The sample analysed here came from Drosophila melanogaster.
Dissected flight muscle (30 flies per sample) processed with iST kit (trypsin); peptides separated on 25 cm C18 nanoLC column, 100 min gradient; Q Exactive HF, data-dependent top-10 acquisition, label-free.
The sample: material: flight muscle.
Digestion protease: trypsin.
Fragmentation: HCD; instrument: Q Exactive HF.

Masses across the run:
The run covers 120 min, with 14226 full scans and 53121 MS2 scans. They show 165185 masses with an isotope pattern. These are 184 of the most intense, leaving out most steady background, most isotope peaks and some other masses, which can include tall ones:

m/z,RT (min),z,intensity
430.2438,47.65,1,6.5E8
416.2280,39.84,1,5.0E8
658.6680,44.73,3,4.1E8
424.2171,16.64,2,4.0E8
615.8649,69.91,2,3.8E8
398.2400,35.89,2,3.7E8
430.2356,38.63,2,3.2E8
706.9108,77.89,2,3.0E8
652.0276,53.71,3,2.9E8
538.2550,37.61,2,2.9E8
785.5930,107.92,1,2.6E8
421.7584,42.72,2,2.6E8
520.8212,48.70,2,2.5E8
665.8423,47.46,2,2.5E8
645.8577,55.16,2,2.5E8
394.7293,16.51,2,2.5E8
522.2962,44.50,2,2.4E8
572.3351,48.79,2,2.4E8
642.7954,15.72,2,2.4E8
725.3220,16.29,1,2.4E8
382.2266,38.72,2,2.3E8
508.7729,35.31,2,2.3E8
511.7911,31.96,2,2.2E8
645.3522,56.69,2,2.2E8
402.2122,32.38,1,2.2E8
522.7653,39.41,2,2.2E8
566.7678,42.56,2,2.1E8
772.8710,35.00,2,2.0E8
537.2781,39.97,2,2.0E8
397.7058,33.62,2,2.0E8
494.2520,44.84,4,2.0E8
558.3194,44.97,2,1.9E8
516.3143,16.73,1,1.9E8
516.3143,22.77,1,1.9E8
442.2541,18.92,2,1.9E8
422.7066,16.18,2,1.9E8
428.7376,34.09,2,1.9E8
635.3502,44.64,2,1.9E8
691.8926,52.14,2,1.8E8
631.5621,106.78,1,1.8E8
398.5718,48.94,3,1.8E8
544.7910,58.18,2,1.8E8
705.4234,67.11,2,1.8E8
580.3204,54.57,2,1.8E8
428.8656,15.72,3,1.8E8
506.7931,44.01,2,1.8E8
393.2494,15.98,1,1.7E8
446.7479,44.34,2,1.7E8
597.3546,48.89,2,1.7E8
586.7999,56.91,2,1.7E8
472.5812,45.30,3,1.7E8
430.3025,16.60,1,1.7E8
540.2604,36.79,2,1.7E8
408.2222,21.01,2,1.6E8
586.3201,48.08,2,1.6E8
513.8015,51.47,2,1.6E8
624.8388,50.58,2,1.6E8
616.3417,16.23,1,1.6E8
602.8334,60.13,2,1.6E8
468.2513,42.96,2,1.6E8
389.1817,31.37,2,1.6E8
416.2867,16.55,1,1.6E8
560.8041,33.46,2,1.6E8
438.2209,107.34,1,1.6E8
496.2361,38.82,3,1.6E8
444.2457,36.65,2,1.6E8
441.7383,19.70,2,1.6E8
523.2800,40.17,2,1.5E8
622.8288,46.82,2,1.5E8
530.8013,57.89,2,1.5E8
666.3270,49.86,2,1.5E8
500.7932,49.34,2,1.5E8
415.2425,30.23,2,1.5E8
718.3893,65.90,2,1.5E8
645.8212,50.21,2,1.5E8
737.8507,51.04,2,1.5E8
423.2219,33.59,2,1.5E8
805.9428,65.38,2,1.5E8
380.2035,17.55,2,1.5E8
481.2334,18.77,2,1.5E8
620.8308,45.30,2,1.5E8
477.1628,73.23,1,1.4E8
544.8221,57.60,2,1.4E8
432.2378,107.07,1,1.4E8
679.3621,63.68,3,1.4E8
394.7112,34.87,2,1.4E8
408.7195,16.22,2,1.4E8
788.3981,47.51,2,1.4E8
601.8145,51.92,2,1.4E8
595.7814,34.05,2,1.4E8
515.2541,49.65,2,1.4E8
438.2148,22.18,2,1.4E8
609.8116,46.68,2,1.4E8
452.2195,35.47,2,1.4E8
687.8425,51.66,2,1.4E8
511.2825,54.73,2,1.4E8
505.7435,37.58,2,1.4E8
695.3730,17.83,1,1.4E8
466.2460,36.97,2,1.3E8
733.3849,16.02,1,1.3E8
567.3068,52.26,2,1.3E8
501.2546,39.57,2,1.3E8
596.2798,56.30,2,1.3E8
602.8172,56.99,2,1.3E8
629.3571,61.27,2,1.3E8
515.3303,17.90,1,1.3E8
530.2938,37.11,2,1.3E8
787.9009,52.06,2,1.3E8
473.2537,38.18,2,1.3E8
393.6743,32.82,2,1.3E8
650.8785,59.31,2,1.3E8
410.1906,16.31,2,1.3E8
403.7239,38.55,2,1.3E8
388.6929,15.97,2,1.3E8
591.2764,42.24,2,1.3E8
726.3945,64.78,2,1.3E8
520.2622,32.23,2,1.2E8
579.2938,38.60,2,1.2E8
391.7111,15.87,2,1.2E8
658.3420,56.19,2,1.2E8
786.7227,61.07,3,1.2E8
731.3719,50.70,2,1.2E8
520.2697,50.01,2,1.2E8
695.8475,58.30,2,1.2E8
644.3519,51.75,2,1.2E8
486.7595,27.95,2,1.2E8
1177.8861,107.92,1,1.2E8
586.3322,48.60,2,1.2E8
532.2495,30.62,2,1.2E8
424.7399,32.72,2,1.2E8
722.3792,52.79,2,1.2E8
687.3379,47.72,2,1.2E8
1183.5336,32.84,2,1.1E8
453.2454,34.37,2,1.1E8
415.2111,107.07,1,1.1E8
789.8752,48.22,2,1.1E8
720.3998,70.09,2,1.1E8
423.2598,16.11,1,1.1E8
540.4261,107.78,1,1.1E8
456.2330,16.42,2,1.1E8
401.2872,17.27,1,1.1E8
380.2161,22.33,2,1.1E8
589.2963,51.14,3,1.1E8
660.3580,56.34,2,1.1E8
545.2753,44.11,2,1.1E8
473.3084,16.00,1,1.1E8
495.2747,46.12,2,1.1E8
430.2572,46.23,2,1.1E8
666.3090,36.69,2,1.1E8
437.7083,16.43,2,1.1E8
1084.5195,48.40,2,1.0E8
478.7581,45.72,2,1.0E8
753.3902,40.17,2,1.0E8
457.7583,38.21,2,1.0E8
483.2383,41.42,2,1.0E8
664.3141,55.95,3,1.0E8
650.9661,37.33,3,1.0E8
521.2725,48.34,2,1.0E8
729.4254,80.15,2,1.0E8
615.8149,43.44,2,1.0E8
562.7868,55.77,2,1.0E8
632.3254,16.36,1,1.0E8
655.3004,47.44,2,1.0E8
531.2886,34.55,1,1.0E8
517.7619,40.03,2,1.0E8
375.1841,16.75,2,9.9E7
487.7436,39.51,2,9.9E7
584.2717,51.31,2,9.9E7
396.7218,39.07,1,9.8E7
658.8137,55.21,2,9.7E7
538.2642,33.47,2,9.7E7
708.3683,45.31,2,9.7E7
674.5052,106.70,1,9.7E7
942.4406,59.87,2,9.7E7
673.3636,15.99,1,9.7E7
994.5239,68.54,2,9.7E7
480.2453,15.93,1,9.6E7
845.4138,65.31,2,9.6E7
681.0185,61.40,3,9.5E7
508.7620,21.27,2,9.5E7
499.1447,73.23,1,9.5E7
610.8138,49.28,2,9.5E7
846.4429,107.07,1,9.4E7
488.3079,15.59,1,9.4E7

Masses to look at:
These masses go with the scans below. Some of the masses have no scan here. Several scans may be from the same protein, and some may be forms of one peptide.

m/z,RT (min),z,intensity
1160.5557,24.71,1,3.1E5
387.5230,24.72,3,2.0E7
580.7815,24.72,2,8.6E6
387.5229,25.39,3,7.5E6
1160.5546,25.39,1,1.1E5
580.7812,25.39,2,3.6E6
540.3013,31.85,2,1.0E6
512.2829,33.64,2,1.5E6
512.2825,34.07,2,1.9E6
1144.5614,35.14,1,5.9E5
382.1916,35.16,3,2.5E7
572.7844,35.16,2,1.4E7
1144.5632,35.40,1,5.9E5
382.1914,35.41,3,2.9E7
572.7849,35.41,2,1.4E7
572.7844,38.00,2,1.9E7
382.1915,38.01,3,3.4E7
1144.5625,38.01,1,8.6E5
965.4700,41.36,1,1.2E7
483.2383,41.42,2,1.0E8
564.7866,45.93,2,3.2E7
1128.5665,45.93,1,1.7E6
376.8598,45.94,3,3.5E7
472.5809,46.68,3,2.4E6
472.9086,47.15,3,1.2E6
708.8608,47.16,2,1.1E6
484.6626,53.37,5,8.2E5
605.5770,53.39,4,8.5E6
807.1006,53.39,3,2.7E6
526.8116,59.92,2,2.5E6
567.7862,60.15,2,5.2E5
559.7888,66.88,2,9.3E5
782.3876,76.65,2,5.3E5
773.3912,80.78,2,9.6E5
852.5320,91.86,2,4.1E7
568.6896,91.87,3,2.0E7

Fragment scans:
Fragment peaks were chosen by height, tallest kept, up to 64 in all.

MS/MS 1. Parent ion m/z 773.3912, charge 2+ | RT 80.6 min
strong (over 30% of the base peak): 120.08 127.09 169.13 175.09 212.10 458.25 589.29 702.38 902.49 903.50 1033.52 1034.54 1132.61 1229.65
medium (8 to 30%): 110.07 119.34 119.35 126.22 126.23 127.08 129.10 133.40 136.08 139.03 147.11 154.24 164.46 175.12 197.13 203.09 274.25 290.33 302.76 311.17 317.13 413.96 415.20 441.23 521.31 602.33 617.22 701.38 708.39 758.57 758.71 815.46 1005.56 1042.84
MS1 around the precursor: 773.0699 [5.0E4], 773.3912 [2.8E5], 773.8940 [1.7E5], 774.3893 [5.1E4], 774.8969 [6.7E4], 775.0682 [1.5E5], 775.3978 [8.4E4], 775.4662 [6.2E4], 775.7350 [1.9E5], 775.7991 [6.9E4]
Candidate: AMNPVMSILMPWR [99%]
Protein: Fat-body protein 1 (Fbp1, Q04691)
Interpreted peaks: y8 = 1033.52, y10 = 1229.65, y7 = 902.49, y3 = 458.25, y5 = 702.38, a2 = 175.09, y4 = 589.29, PV-CO internal = 169.13, NP internal = 212.10, y9 = 1132.61, y6 = 815.46, b2 = 203.09, PV internal = 197.13, b3 = 317.13, y3-NH3 = 441.23, y1 = 175.12, PVMS internal = 415.20, NPV internal = 311.17

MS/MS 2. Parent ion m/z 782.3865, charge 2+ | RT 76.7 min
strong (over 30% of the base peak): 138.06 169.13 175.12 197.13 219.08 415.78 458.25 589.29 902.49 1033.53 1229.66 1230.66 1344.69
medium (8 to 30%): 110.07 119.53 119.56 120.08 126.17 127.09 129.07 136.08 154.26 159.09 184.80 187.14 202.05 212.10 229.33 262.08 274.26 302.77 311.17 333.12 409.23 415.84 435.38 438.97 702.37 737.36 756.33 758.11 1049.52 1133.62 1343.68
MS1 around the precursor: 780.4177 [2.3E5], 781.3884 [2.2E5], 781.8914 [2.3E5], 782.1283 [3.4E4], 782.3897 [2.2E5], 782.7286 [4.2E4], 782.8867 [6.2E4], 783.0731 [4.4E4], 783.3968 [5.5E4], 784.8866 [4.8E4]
Candidate: AM(+15.99)NPVMSILMPWR at M+2 [70%] or AM(+15.99)N(+0.98)PVMSILMPWR at M+1 [15%]
Deamidation and a 13C precursor both add about 1 Da.
Protein: Fat-body protein 1 (Fbp1, Q04691)
Interpreted peaks (best match): y3 = 458.25, y10+i = 1230.66, y10 = 1229.66, y7 = 902.49, y8 = 1033.53, b2 = 219.08, PV-CO internal = 169.13, y4 = 589.29, y1 = 175.12, PV internal = 197.13, y11+i = 1344.69, NP internal = 212.10, y11 = 1343.68, y5 = 702.37, y12-NH3²⁺ = 737.36, NPV internal = 311.17, b3 = 333.12, immonium W = 159.09, M(+15.99)N internal = 262.08

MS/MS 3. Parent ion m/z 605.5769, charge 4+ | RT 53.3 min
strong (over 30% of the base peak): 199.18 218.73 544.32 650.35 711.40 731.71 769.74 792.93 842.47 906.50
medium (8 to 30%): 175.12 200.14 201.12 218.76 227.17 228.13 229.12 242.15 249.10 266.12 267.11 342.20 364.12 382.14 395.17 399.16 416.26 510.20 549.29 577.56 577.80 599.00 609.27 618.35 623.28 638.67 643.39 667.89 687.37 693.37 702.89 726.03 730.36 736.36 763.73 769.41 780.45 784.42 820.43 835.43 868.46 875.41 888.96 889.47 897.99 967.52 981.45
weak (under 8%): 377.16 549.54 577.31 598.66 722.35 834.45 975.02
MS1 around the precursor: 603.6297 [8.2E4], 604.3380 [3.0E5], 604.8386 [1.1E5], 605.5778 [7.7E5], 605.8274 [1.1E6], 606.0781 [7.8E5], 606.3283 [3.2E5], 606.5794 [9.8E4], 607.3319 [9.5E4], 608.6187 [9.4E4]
Candidate: LLDEHQVYSVGRLEHVQQLR [99%]
Protein: Fat-body protein 1 (Fbp1, Q04691)
Interpreted peaks: y13²⁺ = 792.93, y15²⁺ = 906.50, y14²⁺ = 842.47, a2 = 199.18, y12²⁺ = 711.40, y16³⁺ = 650.35, y4 = 544.32, y19³⁺+i = 769.74, y18³⁺ = 731.71, DEHQ internal = 510.20, y19³⁺ = 769.41, DEH internal = 382.14, y15-NH3²⁺ = 897.99, y5 = 643.39, EH internal = 267.11, y1 = 175.12, y17³⁺ = 693.37, LD-CO internal = 201.12, y10²⁺ = 618.35, EH-H2O internal = 249.10, HQ internal = 266.12, y6 = 780.45, y11²⁺ = 667.89, y3 = 416.26, b2 = 227.17, b14²⁺ = 820.43, y13-NH3²⁺ = 784.42, b6 = 736.36, b15²⁺ = 888.96, b7 = 835.43, QV-CO internal = 200.14, DEH-H2O internal = 364.12, y19⁴⁺+i = 577.56, y12-NH3²⁺ = 702.89, LD internal = 229.12, QL internal = 242.15, EHQ internal = 395.17, b3 = 342.20, QV internal = 228.13, y19⁴⁺ = 577.31, EHQ-H2O internal = 377.16

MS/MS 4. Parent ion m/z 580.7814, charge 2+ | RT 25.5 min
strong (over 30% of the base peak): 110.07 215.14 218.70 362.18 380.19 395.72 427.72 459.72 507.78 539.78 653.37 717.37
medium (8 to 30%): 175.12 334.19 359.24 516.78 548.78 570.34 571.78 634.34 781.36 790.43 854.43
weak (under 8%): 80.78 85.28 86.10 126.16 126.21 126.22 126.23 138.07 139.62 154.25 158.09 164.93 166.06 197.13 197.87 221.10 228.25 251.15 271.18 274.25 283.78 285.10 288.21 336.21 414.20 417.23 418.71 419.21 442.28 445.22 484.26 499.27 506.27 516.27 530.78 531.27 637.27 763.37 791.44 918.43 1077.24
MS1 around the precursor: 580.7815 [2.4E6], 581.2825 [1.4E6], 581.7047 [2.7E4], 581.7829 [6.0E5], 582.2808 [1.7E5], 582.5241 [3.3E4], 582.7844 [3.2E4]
Candidate: EIHM(+15.99)QM(+15.99)ALR [99%]
Protein: Fat-body protein 1 (Fbp1, Q04691)
Interpreted peaks: y7-CH4SO²⁺ = 427.72, immonium H = 110.07, y6-CH4SO = 717.37, y7²⁺ = 459.72, b3-H2O = 362.18, a2 = 215.14, b3 = 380.19, y1 = 175.12, prec-CH4SO²⁺ = 548.78, y5-CH4SO = 570.34, y5 = 634.34, y7-CH4SO = 854.43, y6 = 781.36, prec-H2O²⁺ = 571.78, y3 = 359.24, y4-CH4SO = 442.28, immonium L/I = 86.10, y7 = 918.43, y4 = 506.27, y8-CH4SO²⁺ = 484.26, y2 = 288.21, y1-NH3 = 158.09, b5-H2O = 637.27, y8²⁺ = 516.27, y2-NH3 = 271.18

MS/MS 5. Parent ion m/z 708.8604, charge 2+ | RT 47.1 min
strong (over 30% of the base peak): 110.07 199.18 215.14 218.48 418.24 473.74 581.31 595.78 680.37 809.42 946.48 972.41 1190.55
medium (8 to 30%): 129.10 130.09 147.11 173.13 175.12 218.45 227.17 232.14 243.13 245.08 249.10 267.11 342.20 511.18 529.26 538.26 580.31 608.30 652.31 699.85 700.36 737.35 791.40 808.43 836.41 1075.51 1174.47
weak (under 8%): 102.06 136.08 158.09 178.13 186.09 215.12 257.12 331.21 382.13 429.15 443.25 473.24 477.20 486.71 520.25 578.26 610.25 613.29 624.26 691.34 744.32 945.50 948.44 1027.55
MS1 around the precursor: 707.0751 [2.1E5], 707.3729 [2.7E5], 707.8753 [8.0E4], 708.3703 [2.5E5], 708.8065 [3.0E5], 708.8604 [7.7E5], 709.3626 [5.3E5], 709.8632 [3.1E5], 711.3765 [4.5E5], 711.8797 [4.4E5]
Compared with scan 3, this peptide measures about 1002.57 Da lighter. Shared peaks include scan 3's b2, b3 and y1.
Candidate: LLDEHQ(+0.98)VYSVGR [99%]
Protein: Fat-body protein 1 (Fbp1, Q04691)
Interpreted peaks: y7 = 809.42, y6 = 680.37, y5 = 581.31, y8²⁺ = 473.74, y8 = 946.48, y10 = 1190.55, a2 = 199.18, y10²⁺ = 595.78, immonium H = 110.07, y4 = 418.24, EH internal = 267.11, b6 = 737.35, y1 = 175.12, b3 = 342.20, y11²⁺ = 652.31, y9-H2O²⁺ = 529.26, b2 = 227.17, y9 = 1075.51, b5 = 608.30, prec-H2O²⁺+i = 700.36, y2 = 232.14, EH-H2O internal = 249.10, b7 = 836.41, prec-H2O²⁺ = 699.85, y9²⁺ = 538.26, a5 = 580.31, y7-H2O = 791.40, DEHQ(+0.98) internal = 511.18, DE internal = 245.08, immonium Y = 136.08, DEH internal = 382.13, y1-NH3 = 158.09, b11-NH3²⁺ = 613.29, y2-NH3 = 215.12, y3 = 331.21, immonium E = 102.06

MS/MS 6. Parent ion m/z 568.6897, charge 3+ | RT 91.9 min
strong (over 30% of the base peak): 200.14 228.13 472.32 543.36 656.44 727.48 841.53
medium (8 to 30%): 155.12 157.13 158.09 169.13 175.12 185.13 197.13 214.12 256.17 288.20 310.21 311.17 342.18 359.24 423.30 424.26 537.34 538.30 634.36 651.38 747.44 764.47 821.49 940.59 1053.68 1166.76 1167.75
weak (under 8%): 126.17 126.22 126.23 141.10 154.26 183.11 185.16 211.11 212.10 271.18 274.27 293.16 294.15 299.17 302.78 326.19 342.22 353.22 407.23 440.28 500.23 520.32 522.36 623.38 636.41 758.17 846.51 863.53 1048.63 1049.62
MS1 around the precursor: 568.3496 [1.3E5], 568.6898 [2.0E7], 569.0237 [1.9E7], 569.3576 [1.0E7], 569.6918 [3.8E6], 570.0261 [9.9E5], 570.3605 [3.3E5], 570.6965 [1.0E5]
Candidate: NINPVLLVNALALAIR [99%]
Protein: Fat-body protein 1 (Fbp1, Q04691)
Interpreted peaks: y5 = 543.36, a2 = 200.14, y8 = 841.53, y6 = 656.44, y4 = 472.32, b2 = 228.13, y7 = 727.48, y1 = 175.12, y3 = 359.24, b7 = 764.47, b6 = 651.38, y9 = 940.59, PVL internal = 310.21, NPV internal = 311.17, b6-NH3 = 634.36, INPV internal = 424.26, y11 = 1166.76, y10 = 1053.68, b5 = 538.30, y1-NH3 = 158.09, b7-NH3 = 747.44, PV-CO internal = 169.13, PV internal = 197.13, AL-CO internal = 157.13, VN internal = 214.12, AL internal = 185.13, PVLL internal = 423.30, y2 = 288.20, b3 = 342.18, ALA internal = 256.17, PVLLV internal = 522.36, y3-NH3 = 342.22, PVLLVN internal = 636.41, NP internal = 212.10, y2-NH3 = 271.18, b8 = 863.53, NAL internal = 299.17, b8-NH3 = 846.51, LLVN internal = 440.28, b2-NH3 = 211.11

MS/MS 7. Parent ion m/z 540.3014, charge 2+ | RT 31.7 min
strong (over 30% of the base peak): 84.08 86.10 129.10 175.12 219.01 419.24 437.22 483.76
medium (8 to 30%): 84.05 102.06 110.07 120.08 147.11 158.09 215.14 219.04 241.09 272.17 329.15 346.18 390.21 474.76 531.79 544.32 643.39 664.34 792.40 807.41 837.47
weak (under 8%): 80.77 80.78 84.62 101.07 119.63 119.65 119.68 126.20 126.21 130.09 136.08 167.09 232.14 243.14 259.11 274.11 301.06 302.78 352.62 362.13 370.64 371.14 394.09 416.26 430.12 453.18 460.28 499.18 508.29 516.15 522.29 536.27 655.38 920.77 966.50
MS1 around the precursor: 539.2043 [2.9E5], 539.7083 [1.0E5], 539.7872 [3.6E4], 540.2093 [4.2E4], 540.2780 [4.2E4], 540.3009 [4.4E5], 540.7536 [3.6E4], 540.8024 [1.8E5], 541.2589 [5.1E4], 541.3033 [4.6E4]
Compared with scan 3, the neutral mass is about 1339.69 Da lighter. Shared peaks include scan 3's y1, y3, y4 and y5.
Candidate: LEH(+57.02)VQQLR [90%]
Protein: Fat-body protein 1 (Fbp1, Q04691)
Interpreted peaks: y7²⁺ = 483.76, y6²⁺ = 419.24, immonium L/I = 86.10, y1 = 175.12, b3 = 437.22, immonium E = 102.06, y5 = 643.39, y6 = 837.47, y4 = 544.32, b6 = 792.40, immonium E-H2O = 84.05, a2 = 215.14, prec-NH3²⁺ = 531.79, y7-H2O²⁺ = 474.76, b5 = 664.34, immonium H = 110.07, y1-NH3 = 158.09, y3 = 416.26, y7 = 966.50, b4 = 536.27, immonium Q = 101.07, a4 = 508.29, b2 = 243.14

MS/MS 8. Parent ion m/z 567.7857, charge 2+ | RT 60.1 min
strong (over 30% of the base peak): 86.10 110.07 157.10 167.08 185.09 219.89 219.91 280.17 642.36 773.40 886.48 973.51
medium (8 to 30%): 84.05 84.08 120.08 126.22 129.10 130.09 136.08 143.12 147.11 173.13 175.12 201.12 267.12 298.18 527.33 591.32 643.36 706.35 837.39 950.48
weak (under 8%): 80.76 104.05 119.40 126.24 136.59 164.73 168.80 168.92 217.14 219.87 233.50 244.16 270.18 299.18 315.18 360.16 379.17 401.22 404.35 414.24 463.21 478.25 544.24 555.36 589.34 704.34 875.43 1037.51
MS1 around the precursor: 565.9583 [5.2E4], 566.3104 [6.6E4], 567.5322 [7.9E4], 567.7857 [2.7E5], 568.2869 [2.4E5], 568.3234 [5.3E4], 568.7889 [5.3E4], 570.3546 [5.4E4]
Candidate: PSLMDIVGM(+15.99)R [99%]
Protein: Fat-body protein 1 (Fbp1, Q04691)
Interpreted peaks: immonium L/I = 86.10, b2 = 185.09, a2 = 157.10, y7-CH4SO = 773.40, b3-H2O = 280.17, b2-H2O = 167.08, y9-CH4SO = 973.51, y8-CH4SO = 886.48, b3 = 298.18, y7 = 837.39, SL-CO internal = 173.13, y6 = 706.35, SL internal = 201.12, y5 = 591.32, y1 = 175.12, y8 = 950.48, y9 = 1037.51, y4 = 478.25, y3 = 379.17, a3 = 270.18, b5 = 544.24, immonium M = 104.05, y4-CH4SO = 414.24, LMD internal = 360.16, y3-CH4SO = 315.18

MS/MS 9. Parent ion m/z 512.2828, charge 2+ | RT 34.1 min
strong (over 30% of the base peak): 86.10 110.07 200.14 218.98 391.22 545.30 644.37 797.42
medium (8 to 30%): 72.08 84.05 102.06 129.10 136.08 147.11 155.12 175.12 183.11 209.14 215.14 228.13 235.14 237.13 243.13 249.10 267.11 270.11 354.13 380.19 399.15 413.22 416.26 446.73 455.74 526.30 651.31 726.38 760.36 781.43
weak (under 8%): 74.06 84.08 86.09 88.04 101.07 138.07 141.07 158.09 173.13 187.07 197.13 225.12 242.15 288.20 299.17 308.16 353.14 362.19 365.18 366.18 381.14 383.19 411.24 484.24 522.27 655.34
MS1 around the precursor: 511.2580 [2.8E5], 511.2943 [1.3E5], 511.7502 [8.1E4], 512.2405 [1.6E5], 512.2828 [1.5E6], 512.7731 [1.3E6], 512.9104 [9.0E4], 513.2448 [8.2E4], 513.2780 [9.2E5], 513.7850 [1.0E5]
Compared with scan 7, this peptide measures about 56.04 Da lighter. The peaks in common include scan 7's b2, y1 and y3. Shifted by that mass, divided by the ion's charge: scan 7's y6 to 781.43, y6²⁺ to 391.22, y7²⁺ to 455.74.
Candidate: LEHVQ(+0.98)QLR [95%]
Protein: Fat-body protein 1 (Fbp1, Q04691)
Interpreted peaks: y6²⁺ = 391.22, immonium L/I = 86.10, immonium H = 110.07, y5 = 644.37, y4 = 545.30, y6 = 781.43, b3 = 380.19, a2 = 215.14, y1 = 175.12, HV-CO internal = 209.14, HV internal = 237.13, immonium E = 102.06, EH internal = 267.11, EH-H2O internal = 249.10, y7-H2O²⁺ = 446.73, immonium E-H2O = 84.05, y3 = 416.26, immonium V = 72.08, y7²⁺ = 455.74, b2 = 243.13, b2-H2O = 225.12, immonium Q = 101.07, QL internal = 242.15, b3-H2O = 362.19, y2 = 288.20, y1-NH3 = 158.09, EHV internal = 366.18

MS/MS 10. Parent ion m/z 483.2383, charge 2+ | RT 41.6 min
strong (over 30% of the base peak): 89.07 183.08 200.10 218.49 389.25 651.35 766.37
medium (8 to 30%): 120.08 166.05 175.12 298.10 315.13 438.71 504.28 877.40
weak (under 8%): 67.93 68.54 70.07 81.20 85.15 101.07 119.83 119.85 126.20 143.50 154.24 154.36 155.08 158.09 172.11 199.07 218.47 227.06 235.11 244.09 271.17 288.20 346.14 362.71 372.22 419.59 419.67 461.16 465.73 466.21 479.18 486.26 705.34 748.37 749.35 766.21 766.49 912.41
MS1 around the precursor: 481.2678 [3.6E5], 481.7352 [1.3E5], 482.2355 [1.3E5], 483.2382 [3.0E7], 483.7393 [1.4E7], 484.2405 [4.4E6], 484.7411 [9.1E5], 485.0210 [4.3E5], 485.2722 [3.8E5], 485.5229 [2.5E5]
Candidate: AQDFDTLR [99%]
Protein: Fat-body protein 1 (Fbp1, Q04691)
Interpreted peaks: y6 = 766.37, b2-NH3 = 183.08, y5 = 651.35, y3 = 389.25, b2 = 200.10, y4 = 504.28, y1 = 175.12, y7-H2O²⁺ = 438.71, immonium F = 120.08, y7-NH3 = 877.40, b3 = 315.13, b3-NH3 = 298.10, y2 = 288.20, DFDT internal = 479.18, y2-NH3 = 271.17, QD internal = 244.09, y4-H2O = 486.26, a2 = 172.11, immonium Q = 101.07, y3-NH3 = 372.22, y6-H2O = 748.37, y6-NH3 = 749.35, y1-NH3 = 158.09

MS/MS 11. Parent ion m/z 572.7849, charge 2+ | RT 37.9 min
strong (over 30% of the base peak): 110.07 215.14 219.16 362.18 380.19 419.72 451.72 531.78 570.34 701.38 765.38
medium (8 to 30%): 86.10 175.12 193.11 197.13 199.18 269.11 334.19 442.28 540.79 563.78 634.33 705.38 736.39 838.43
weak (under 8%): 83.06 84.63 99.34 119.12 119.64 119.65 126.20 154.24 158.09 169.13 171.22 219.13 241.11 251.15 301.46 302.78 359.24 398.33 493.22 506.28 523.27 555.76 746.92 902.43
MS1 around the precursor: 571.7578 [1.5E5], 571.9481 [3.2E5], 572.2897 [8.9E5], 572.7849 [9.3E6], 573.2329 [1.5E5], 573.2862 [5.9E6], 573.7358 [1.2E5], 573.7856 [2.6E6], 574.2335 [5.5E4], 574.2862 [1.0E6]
Relative to scan 4, the neutral mass is about 15.99 Da lighter. The peaks in common include that scan's b3, y1, y3, y4 and y5. Moved by the same mass, divided by the ion's charge: scan 4's y6 to 765.38, y7 to 902.43, y7²⁺ to 451.72.
Candidate: EIHMQM(+15.99)ALR [99%]
Protein: Fat-body protein 1 (Fbp1, Q04691)
Interpreted peaks: immonium H = 110.07, y7-CH4SO²⁺ = 419.72, y6-CH4SO = 701.38, y7²⁺ = 451.72, y6 = 765.38, b3-H2O = 362.18, y5-CH4SO = 570.34, a2 = 215.14, b3 = 380.19, immonium L/I = 86.10, y5 = 634.33, y1 = 175.12, y7-CH4SO = 838.43, HM internal = 269.11, prec-H2O²⁺ = 563.78, y4-CH4SO = 442.28, prec-CH4SO²⁺ = 540.79, y7 = 902.43, b4-H2O = 493.22, y4 = 506.28, IH internal = 251.15, y1-NH3 = 158.09, y3 = 359.24, HM-CO internal = 241.11

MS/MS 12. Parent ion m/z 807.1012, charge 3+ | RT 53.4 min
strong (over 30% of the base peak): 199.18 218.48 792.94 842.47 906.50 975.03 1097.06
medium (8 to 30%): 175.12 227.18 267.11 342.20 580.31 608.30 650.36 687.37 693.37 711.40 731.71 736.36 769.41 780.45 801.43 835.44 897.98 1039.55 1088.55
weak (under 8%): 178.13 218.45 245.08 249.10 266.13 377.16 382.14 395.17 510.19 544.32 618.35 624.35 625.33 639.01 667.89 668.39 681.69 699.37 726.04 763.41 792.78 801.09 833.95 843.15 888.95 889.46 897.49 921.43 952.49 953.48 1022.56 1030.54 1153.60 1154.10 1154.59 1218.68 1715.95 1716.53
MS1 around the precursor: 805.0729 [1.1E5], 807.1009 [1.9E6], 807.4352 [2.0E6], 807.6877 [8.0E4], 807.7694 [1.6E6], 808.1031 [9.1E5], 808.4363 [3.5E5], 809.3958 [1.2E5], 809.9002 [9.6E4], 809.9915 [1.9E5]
Same neutral mass as scan 3, in a different charge state and at about the same time. The peaks in common include that scan's y11²⁺, y12²⁺, y13²⁺, y14²⁺, y15²⁺, y17³⁺, y18³⁺ and y19³⁺.
Candidate: LLDEHQVYSVGRLEHVQQLR [99%]
Protein: Fat-body protein 1 (Fbp1, Q04691)
Interpreted peaks: y15²⁺ = 906.50, y14²⁺ = 842.47, y18²⁺ = 1097.06, y13²⁺ = 792.94, y16²⁺ = 975.03, a2 = 199.18, y18³⁺ = 731.71, y12²⁺ = 711.40, y15-NH3²⁺ = 897.98, b6 = 736.36, y1 = 175.12, b3 = 342.20, y17²⁺ = 1039.55, y19³⁺ = 769.41, prec-NH3³⁺ = 801.43, a5 = 580.31, y17³⁺ = 693.37, y6 = 780.45, b5 = 608.30, b2 = 227.18, EH internal = 267.11, b7 = 835.44, y18-NH3²⁺ = 1088.55, prec-H2O³⁺ = 801.09, HQ internal = 266.13, y10²⁺ = 618.35, DEHQ internal = 510.19, EH-H2O internal = 249.10, y15-H2O²⁺ = 897.49, y14-NH3²⁺ = 833.95, DEH internal = 382.14, y8 = 1022.56, b12²⁺ = 699.37, DE internal = 245.08, EHQ internal = 395.17, y11²⁺+i = 668.39, y11²⁺ = 667.89, EHQ-H2O internal = 377.16, y4 = 544.32, b15²⁺ = 888.95, y17-H2O²⁺ = 1030.54, y19²⁺ = 1153.60, y10-NH3 = 1218.68

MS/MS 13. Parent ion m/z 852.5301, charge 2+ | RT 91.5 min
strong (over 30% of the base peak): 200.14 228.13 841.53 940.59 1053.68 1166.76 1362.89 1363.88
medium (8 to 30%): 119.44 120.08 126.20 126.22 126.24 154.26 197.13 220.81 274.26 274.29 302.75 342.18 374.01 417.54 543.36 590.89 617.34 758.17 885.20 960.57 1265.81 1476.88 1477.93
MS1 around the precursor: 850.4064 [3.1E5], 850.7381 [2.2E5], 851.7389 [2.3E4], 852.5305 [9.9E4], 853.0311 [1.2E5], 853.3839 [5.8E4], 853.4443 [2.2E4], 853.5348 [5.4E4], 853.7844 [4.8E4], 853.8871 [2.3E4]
Same neutral mass as scan 6, in a different charge state and at about the same time. Recurring here: scan 6's b2, b3, y5, y8, y9, y10 and y11.
Candidate: NINPVLLVNALALAIR [99%]
Protein: Fat-body protein 1 (Fbp1, Q04691)
Interpreted peaks: y13 = 1362.89, a2 = 200.14, y10 = 1053.68, y9 = 940.59, y11 = 1166.76, b2 = 228.13, y8 = 841.53, b3 = 342.18, y5 = 543.36, y12 = 1265.81, PV internal = 197.13

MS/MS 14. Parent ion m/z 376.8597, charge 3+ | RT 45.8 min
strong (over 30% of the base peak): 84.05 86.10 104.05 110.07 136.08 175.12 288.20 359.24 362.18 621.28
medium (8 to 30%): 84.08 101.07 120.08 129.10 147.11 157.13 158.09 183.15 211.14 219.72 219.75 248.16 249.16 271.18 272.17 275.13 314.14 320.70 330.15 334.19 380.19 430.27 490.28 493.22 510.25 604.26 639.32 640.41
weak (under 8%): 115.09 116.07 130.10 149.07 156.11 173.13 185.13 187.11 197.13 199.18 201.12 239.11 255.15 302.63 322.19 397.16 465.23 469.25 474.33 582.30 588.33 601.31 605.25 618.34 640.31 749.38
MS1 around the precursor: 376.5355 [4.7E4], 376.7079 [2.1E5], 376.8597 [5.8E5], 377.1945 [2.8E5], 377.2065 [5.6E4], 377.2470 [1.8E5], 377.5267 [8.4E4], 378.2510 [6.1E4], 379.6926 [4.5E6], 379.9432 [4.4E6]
Relative to scan 11, this peptide measures about 16.00 Da lighter. Recurring here: scan 11's b3, y1 and y3. Shifted by that mass: that scan's y4 to 490.28, y5 to 618.34, y6 to 749.38.
Candidate: EIHMQMALR [99%]
Protein: Fat-body protein 1 (Fbp1, Q04691)
Interpreted peaks: y3 = 359.24, y1 = 175.12, immonium L/I = 86.10, b3-H2O = 362.18, y2 = 288.20, immonium E-H2O = 84.05, immonium H = 110.07, b5-H2O = 621.28, immonium M = 104.05, b4-H2O = 493.22, IHMQ internal = 510.25, y4 = 490.28, immonium Q = 101.07, y1-NH3 = 158.09, AL-CO internal = 157.13, y2-NH3 = 271.18, b3 = 380.19, y5-NH3 = 601.31, y6 = 749.38, HMQ internal = 397.16, AL internal = 185.13, y5 = 618.34

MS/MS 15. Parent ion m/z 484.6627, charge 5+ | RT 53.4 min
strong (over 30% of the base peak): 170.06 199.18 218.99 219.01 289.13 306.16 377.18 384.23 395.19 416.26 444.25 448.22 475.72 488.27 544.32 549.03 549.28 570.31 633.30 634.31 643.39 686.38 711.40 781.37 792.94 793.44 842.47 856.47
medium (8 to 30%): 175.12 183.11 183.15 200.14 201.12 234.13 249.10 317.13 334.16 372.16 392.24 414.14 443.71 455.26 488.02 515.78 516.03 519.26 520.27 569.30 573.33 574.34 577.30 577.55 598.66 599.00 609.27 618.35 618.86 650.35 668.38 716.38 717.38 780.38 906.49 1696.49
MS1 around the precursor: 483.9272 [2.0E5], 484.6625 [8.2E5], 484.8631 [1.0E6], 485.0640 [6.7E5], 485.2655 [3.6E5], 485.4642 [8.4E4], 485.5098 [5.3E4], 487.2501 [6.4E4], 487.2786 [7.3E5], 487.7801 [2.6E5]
Same neutral mass as scan 3, at another charge and at about the same time. Recurring here: scan 3's y4, y5, y10²⁺, y12²⁺, y13²⁺, y14²⁺, y15²⁺ and y16³⁺.
Candidate: LLDEHQVYSVGRLEHVQQLR [99%]
Protein: Fat-body protein 1 (Fbp1, Q04691)
Interpreted peaks: y4 = 544.32, y12²⁺ = 711.40, a2 = 199.18, y13²⁺+i = 793.44, y13²⁺ = 792.94, y14²⁺ = 842.47, y5 = 643.39, y3 = 416.26, y1 = 175.12, y10²⁺ = 618.35, y16³⁺ = 650.35, y15²⁺ = 906.49

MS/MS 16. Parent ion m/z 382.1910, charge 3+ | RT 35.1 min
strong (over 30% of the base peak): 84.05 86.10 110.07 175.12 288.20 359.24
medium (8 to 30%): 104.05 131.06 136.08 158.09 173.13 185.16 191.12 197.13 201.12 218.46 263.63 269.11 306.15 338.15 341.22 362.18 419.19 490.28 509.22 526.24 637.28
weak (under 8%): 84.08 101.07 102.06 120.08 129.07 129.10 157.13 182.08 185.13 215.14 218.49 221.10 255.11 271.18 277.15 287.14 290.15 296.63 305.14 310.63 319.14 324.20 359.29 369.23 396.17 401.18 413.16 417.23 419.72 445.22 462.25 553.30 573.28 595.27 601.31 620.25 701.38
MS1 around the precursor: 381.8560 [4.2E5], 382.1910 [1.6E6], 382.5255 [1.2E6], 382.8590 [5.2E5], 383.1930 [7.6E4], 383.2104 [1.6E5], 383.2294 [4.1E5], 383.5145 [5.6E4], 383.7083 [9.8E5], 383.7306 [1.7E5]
Relative to scan 4, the neutral mass is about 16.00 Da lighter. Shared peaks include scan 4's y1, y2 and y3. Shifted by that mass: scan 4's y4 to 490.28.
Candidate: EIHM(+15.99)QMALR [98%]
Protein: Fat-body protein 1 (Fbp1, Q04691)
Interpreted peaks: y3 = 359.24, y1 = 175.12, immonium E-H2O = 84.05, immonium L/I = 86.10, y2 = 288.20, immonium H = 110.07, IHM(+15.99)Q internal = 526.24, b5-H2O = 637.28, b4-H2O = 509.22, b3-H2O = 362.18, immonium M = 104.05, y4 = 490.28, y1-NH3 = 158.09, AL-CO internal = 157.13, y2-NH3 = 271.18, a2 = 215.14, b4-H2O²⁺ = 255.11, AL internal = 185.13, a1 = 102.06, immonium Q = 101.07, b5-H2O²⁺ = 319.14, y5-NH3 = 601.31, HM(+15.99)Q internal = 413.16, y6-CH4SO = 701.38

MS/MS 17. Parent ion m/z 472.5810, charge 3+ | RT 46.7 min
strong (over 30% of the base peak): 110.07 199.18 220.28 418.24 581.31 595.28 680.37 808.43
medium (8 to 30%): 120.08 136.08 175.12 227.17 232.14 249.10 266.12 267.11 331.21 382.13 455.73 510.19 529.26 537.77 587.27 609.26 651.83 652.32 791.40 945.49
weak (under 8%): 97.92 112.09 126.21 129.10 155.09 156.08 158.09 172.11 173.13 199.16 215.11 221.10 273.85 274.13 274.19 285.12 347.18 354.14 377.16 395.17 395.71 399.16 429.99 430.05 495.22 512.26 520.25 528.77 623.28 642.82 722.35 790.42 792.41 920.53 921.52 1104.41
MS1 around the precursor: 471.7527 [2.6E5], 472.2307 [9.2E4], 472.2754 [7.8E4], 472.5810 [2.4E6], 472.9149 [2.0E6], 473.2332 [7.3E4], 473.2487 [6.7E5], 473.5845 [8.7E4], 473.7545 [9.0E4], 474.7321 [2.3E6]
Relative to scan 5, this peptide measures about 0.99 Da lighter. Shared peaks include scan 5's b2, y1, y2, y3, y4, y5 and y6. Moved by the same mass, divided by the ion's charge: that scan's y7 to 808.43, y8 to 945.49, y9²⁺ to 537.77, y10²⁺ to 595.28, y11²⁺ to 651.83.
Candidate: LLDEHQVYSVGR [99%]
Protein: Fat-body protein 1 (Fbp1, Q04691)
Interpreted peaks: a2 = 199.18, y6 = 680.37, y5 = 581.31, y7 = 808.43, immonium H = 110.07, y10²⁺ = 595.28, y4 = 418.24, EH internal = 267.11, immonium Y = 136.08, y1 = 175.12, DEH internal = 382.13, DEHQ internal = 510.19, EH-H2O internal = 249.10, HQ internal = 266.12, y11²⁺ = 651.83, y2 = 232.14, y9²⁺ = 537.77, b2 = 227.17, y8 = 945.49, y9-NH3²⁺ = 529.26, y7-NH3 = 791.40, y3 = 331.21, EHQ internal = 395.17, y7-H2O²⁺ = 395.71, y2-NH3 = 215.11, y1-NH3 = 158.09, LDEH internal = 495.22, EHQ-H2O internal = 377.16, y11-H2O²⁺ = 642.82, y9-H2O²⁺ = 528.77, y7-H2O = 790.42, immonium R-NH3 = 112.09

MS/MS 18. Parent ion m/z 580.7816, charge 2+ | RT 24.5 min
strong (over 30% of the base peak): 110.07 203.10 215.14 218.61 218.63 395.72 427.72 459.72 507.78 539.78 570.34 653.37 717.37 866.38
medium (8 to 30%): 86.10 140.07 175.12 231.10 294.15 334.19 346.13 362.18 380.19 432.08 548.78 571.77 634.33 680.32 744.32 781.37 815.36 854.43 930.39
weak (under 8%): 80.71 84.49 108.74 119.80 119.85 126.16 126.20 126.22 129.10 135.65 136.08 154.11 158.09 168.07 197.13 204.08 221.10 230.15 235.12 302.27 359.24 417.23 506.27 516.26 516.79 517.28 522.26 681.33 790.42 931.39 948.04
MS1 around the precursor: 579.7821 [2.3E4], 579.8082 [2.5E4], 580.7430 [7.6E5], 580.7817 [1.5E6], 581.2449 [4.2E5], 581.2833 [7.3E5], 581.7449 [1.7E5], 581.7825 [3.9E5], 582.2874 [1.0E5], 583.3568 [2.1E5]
The same precursor as scan 4. Shared peaks include scan 4's b3, y1, y3, y4, y5, y6, y7²⁺ and y8²⁺.
Candidate: EIHM(+15.99)QM(+15.99)ALR [99%]
Protein: Fat-body protein 1 (Fbp1, Q04691)
Interpreted peaks: y7-CH4SO²⁺ = 427.72, immonium H = 110.07, y6-CH4SO = 717.37, y7²⁺ = 459.72, a2 = 215.14, y5-CH4SO = 570.34, b3 = 380.19, b3-H2O = 362.18, y1 = 175.12, prec-CH4SO²⁺ = 548.78, y6 = 781.37, y7-CH4SO = 854.43, prec-H2O²⁺ = 571.77, y5 = 634.33, immonium L/I = 86.10, y3 = 359.24, y4 = 506.27, y1-NH3 = 158.09, y8²⁺ = 516.26

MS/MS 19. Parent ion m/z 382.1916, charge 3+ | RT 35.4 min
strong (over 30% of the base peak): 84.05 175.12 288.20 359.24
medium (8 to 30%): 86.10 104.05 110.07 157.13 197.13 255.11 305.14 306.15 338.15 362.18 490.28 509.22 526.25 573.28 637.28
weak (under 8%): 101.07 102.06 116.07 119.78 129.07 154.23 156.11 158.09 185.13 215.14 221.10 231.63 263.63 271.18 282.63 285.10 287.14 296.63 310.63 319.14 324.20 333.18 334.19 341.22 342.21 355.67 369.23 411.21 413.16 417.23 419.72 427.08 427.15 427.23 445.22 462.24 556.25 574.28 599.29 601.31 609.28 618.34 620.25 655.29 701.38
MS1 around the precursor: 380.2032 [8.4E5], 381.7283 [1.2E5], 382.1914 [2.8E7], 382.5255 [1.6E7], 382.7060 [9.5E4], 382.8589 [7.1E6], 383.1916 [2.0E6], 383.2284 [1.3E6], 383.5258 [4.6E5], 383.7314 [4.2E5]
The same precursor as scan 16 and at about the same time. Recurring here: that scan's y1, y2, y3 and y4.
Candidate: EIHM(+15.99)QMALR [99%]
Protein: Fat-body protein 1 (Fbp1, Q04691)
Interpreted peaks: y3 = 359.24, immonium E-H2O = 84.05, y1 = 175.12, y2 = 288.20, b3-H2O = 362.18, b5-H2O = 637.28, immonium H = 110.07, IHM(+15.99)Q internal = 526.25, b4-H2O = 509.22, y4 = 490.28, immonium L/I = 86.10, immonium M = 104.05, b4-H2O²⁺ = 255.11, AL-CO internal = 157.13, y2-NH3 = 271.18, y1-NH3 = 158.09, a2 = 215.14, y5-NH3 = 601.31, b5-H2O²⁺ = 319.14, immonium Q = 101.07, a1 = 102.06, AL internal = 185.13, y3-NH3 = 342.21, HM(+15.99)Q internal = 413.16, y5 = 618.34, y6-CH4SO = 701.38, b5 = 655.29, HM(+15.99) internal = 285.10

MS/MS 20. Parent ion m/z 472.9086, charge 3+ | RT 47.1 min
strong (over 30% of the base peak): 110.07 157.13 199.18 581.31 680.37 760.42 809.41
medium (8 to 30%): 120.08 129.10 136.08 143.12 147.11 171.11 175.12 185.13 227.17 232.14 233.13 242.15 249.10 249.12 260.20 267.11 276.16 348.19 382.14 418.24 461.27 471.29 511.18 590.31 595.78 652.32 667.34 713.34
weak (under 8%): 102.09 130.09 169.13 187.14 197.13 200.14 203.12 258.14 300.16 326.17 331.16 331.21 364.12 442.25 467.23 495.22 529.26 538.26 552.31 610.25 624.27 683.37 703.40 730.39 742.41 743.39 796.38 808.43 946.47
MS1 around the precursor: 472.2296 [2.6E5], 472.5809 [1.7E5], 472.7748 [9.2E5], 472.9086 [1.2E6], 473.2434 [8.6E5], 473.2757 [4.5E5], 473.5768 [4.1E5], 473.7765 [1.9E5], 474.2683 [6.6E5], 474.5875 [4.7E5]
The same neutral mass as scan 5, in a different charge state and at about the same time. Recurring here: scan 5's y4, y5, y6, y7, y8, y9²⁺, y10²⁺ and y11²⁺.
Candidate: LLDEHQ(+0.98)VYSVGR [98%]
Protein: Fat-body protein 1 (Fbp1, Q04691)
Interpreted peaks: a2 = 199.18, y5 = 581.31, y7 = 809.41, immonium H = 110.07, y6 = 680.37, y4 = 418.24, immonium Y = 136.08, y10²⁺ = 595.78, DEH internal = 382.14, y1 = 175.12, DEHQ(+0.98) internal = 511.18, y11²⁺ = 652.32, y2 = 232.14, b2 = 227.17, DEH-H2O internal = 364.12, y8 = 946.47, y3 = 331.21, y9-H2O²⁺ = 529.26, y9²⁺ = 538.26, LDEH internal = 495.22

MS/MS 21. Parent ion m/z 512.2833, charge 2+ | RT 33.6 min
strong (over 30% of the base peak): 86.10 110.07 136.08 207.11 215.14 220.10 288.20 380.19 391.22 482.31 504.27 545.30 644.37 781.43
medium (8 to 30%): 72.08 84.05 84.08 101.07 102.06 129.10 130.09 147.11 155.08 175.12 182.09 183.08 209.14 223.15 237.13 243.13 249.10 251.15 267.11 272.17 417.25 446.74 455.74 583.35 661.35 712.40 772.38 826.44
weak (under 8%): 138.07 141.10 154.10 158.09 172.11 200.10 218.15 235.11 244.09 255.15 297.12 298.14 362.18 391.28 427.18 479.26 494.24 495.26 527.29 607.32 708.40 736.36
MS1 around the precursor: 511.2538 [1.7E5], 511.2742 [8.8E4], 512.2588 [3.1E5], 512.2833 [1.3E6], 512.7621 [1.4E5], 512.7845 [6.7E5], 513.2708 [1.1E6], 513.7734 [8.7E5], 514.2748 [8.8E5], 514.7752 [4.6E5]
Same precursor as scan 9 and at about the same time. A modification may sit on another residue here, which would move the fragments between the two sites. Shared peaks include scan 9's b3, y1, y2, y4, y5, y6, y6²⁺ and y7²⁺.
Candidate: LEHVQQ(+0.98)LR [99%]
Protein: Fat-body protein 1 (Fbp1, Q04691)
Interpreted peaks: y6²⁺ = 391.22, immonium H = 110.07, y5 = 644.37, y4 = 545.30, immonium L/I = 86.10, y2 = 288.20, y6 = 781.43, b3 = 380.19, a2 = 215.14, y1 = 175.12, HV-CO internal = 209.14, HV internal = 237.13, immonium V = 72.08, immonium Q = 101.07, immonium E-H2O = 84.05, EH internal = 267.11, EH-H2O internal = 249.10, y7-H2O²⁺ = 446.74, y7²⁺ = 455.74, y3 = 417.25, immonium E = 102.06, b2 = 243.13, b3-H2O = 362.18, y4-H2O = 527.29, EHVQ internal = 494.24, y1-NH3 = 158.09, b6 = 736.36, b4 = 479.26, b5 = 607.32

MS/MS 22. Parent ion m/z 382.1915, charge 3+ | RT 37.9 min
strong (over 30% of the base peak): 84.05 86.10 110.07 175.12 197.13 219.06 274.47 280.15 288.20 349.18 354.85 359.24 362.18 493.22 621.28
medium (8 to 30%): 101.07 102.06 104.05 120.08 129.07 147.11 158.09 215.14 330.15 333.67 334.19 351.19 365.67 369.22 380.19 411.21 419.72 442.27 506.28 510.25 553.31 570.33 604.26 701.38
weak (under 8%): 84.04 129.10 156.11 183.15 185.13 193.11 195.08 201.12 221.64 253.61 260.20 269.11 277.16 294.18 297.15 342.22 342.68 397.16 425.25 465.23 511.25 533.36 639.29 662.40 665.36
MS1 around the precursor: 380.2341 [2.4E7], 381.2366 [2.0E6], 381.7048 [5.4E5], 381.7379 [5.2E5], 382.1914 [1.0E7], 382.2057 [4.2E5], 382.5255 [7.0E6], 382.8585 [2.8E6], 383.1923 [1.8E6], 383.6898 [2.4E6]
Same precursor as scan 19, but 3 min later. A modification may sit on another residue here, which would move the fragments between the two sites. Recurring here: scan 19's y1, y2 and y3.
Candidate: EIHMQM(+15.99)ALR [98%]
Protein: Fat-body protein 1 (Fbp1, Q04691)
Interpreted peaks: b3-H2O = 362.18, immonium H = 110.07, y3 = 359.24, y2 = 288.20, immonium E-H2O = 84.05, y1 = 175.12, immonium L/I = 86.10, b5-H2O = 621.28, b4-H2O = 493.22, IHMQ internal = 510.25, y4-CH4SO = 442.27, immonium Q = 101.07, y5-CH4SO = 570.33, immonium M = 104.05, a2 = 215.14, y6-CH4SO = 701.38, y1-NH3 = 158.09, a1 = 102.06, y4 = 506.28, b3 = 380.19, HM internal = 269.11, b5 = 639.29, AL internal = 185.13, HMQ internal = 397.16, y3-NH3 = 342.22

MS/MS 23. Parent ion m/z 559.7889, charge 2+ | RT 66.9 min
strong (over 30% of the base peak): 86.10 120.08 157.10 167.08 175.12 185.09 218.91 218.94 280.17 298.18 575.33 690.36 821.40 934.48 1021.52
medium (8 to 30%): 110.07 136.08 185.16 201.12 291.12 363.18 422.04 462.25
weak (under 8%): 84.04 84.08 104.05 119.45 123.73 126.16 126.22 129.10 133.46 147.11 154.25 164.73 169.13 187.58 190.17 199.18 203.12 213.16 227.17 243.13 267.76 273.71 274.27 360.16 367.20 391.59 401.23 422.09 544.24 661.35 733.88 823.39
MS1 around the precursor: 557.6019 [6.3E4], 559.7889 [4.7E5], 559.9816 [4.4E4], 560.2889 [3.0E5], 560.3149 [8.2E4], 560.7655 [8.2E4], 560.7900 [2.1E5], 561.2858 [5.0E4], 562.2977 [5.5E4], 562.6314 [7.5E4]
Against scan 8, the neutral mass is about 15.99 Da lighter. Recurring here: scan 8's b2, b3, b5 and y1. Shifted by that mass: scan 8's y3 to 363.18, y4 to 462.25, y5 to 575.33, y6 to 690.36, y7 to 821.40.
Candidate: PSLMDIVGMR [99%]
Protein: Fat-body protein 1 (Fbp1, Q04691)
Interpreted peaks: immonium L/I = 86.10, y9 = 1021.52, y7 = 821.40, b2 = 185.09, y6 = 690.36, y8 = 934.48, y5 = 575.33, a2 = 157.10, b2-H2O = 167.08, y1 = 175.12, b3-H2O = 280.17, b3 = 298.18, y4 = 462.25, SL internal = 201.12, IV-CO internal = 185.16, y3 = 363.18, IV internal = 213.16, b5 = 544.24, LMD internal = 360.16, immonium M = 104.05

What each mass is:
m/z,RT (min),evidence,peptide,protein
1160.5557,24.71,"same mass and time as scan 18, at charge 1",EIHM(+15.99)QM(+15.99)ALR,Fbp1
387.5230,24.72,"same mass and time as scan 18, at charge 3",EIHM(+15.99)QM(+15.99)ALR,Fbp1
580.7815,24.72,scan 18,EIHM(+15.99)QM(+15.99)ALR,Fbp1
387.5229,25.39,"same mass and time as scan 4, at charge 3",EIHM(+15.99)QM(+15.99)ALR,Fbp1
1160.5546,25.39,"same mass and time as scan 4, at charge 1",EIHM(+15.99)QM(+15.99)ALR,Fbp1
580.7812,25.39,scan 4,EIHM(+15.99)QM(+15.99)ALR,Fbp1
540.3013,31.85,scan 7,LEH(+57.02)VQQLR,Fbp1
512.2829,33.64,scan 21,LEHVQQ(+0.98)LR,Fbp1
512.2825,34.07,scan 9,LEHVQ(+0.98)QLR,Fbp1
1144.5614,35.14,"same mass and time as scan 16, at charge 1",EIHM(+15.99)QMALR,Fbp1
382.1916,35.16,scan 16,EIHM(+15.99)QMALR,Fbp1
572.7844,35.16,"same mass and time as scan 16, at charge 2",EIHM(+15.99)QMALR,Fbp1
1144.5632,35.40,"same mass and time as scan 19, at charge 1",EIHM(+15.99)QMALR,Fbp1
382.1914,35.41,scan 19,EIHM(+15.99)QMALR,Fbp1
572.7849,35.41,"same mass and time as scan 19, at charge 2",EIHM(+15.99)QMALR,Fbp1
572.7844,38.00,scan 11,EIHMQM(+15.99)ALR,Fbp1
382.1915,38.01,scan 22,EIHMQM(+15.99)ALR,Fbp1
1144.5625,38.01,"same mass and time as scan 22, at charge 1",EIHMQM(+15.99)ALR,Fbp1
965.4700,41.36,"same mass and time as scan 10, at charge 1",AQDFDTLR,Fbp1
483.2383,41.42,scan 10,AQDFDTLR,Fbp1
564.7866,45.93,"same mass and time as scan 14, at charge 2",EIHMQMALR,Fbp1
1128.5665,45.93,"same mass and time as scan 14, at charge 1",EIHMQMALR,Fbp1
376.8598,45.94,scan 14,EIHMQMALR,Fbp1
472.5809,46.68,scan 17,LLDEHQVYSVGR,Fbp1
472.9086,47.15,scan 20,LLDEHQ(+0.98)VYSVGR,Fbp1
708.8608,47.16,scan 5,LLDEHQ(+0.98)VYSVGR,Fbp1
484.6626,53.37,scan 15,LLDEHQVYSVGRLEHVQQLR,Fbp1
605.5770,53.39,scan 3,LLDEHQVYSVGRLEHVQQLR,Fbp1
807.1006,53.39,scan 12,LLDEHQVYSVGRLEHVQQLR,Fbp1
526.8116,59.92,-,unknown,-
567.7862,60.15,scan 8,PSLMDIVGM(+15.99)R,Fbp1
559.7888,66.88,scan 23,PSLMDIVGMR,Fbp1
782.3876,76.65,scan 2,AM(+15.99)NPVMSILMPWR at M+2 (uncertain),Fbp1
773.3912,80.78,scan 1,AMNPVMSILMPWR,Fbp1
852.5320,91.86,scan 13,NINPVLLVNALALAIR,Fbp1
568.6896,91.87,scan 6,NINPVLLVNALALAIR,Fbp1

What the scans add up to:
- Scans 1, 2, 3, 4, 5, 6, 7, 8, 9, 10, 11, 12, 13, 14, 15, 16, 17, 18, 19, 20, 21, 22 and 23: 8 peptides of Fat-body protein 1 (Fbp1, Q04691). These scans cover residues 94-113, 122-129, 138-153, 194-203 and 206-227 of its 1029 residues.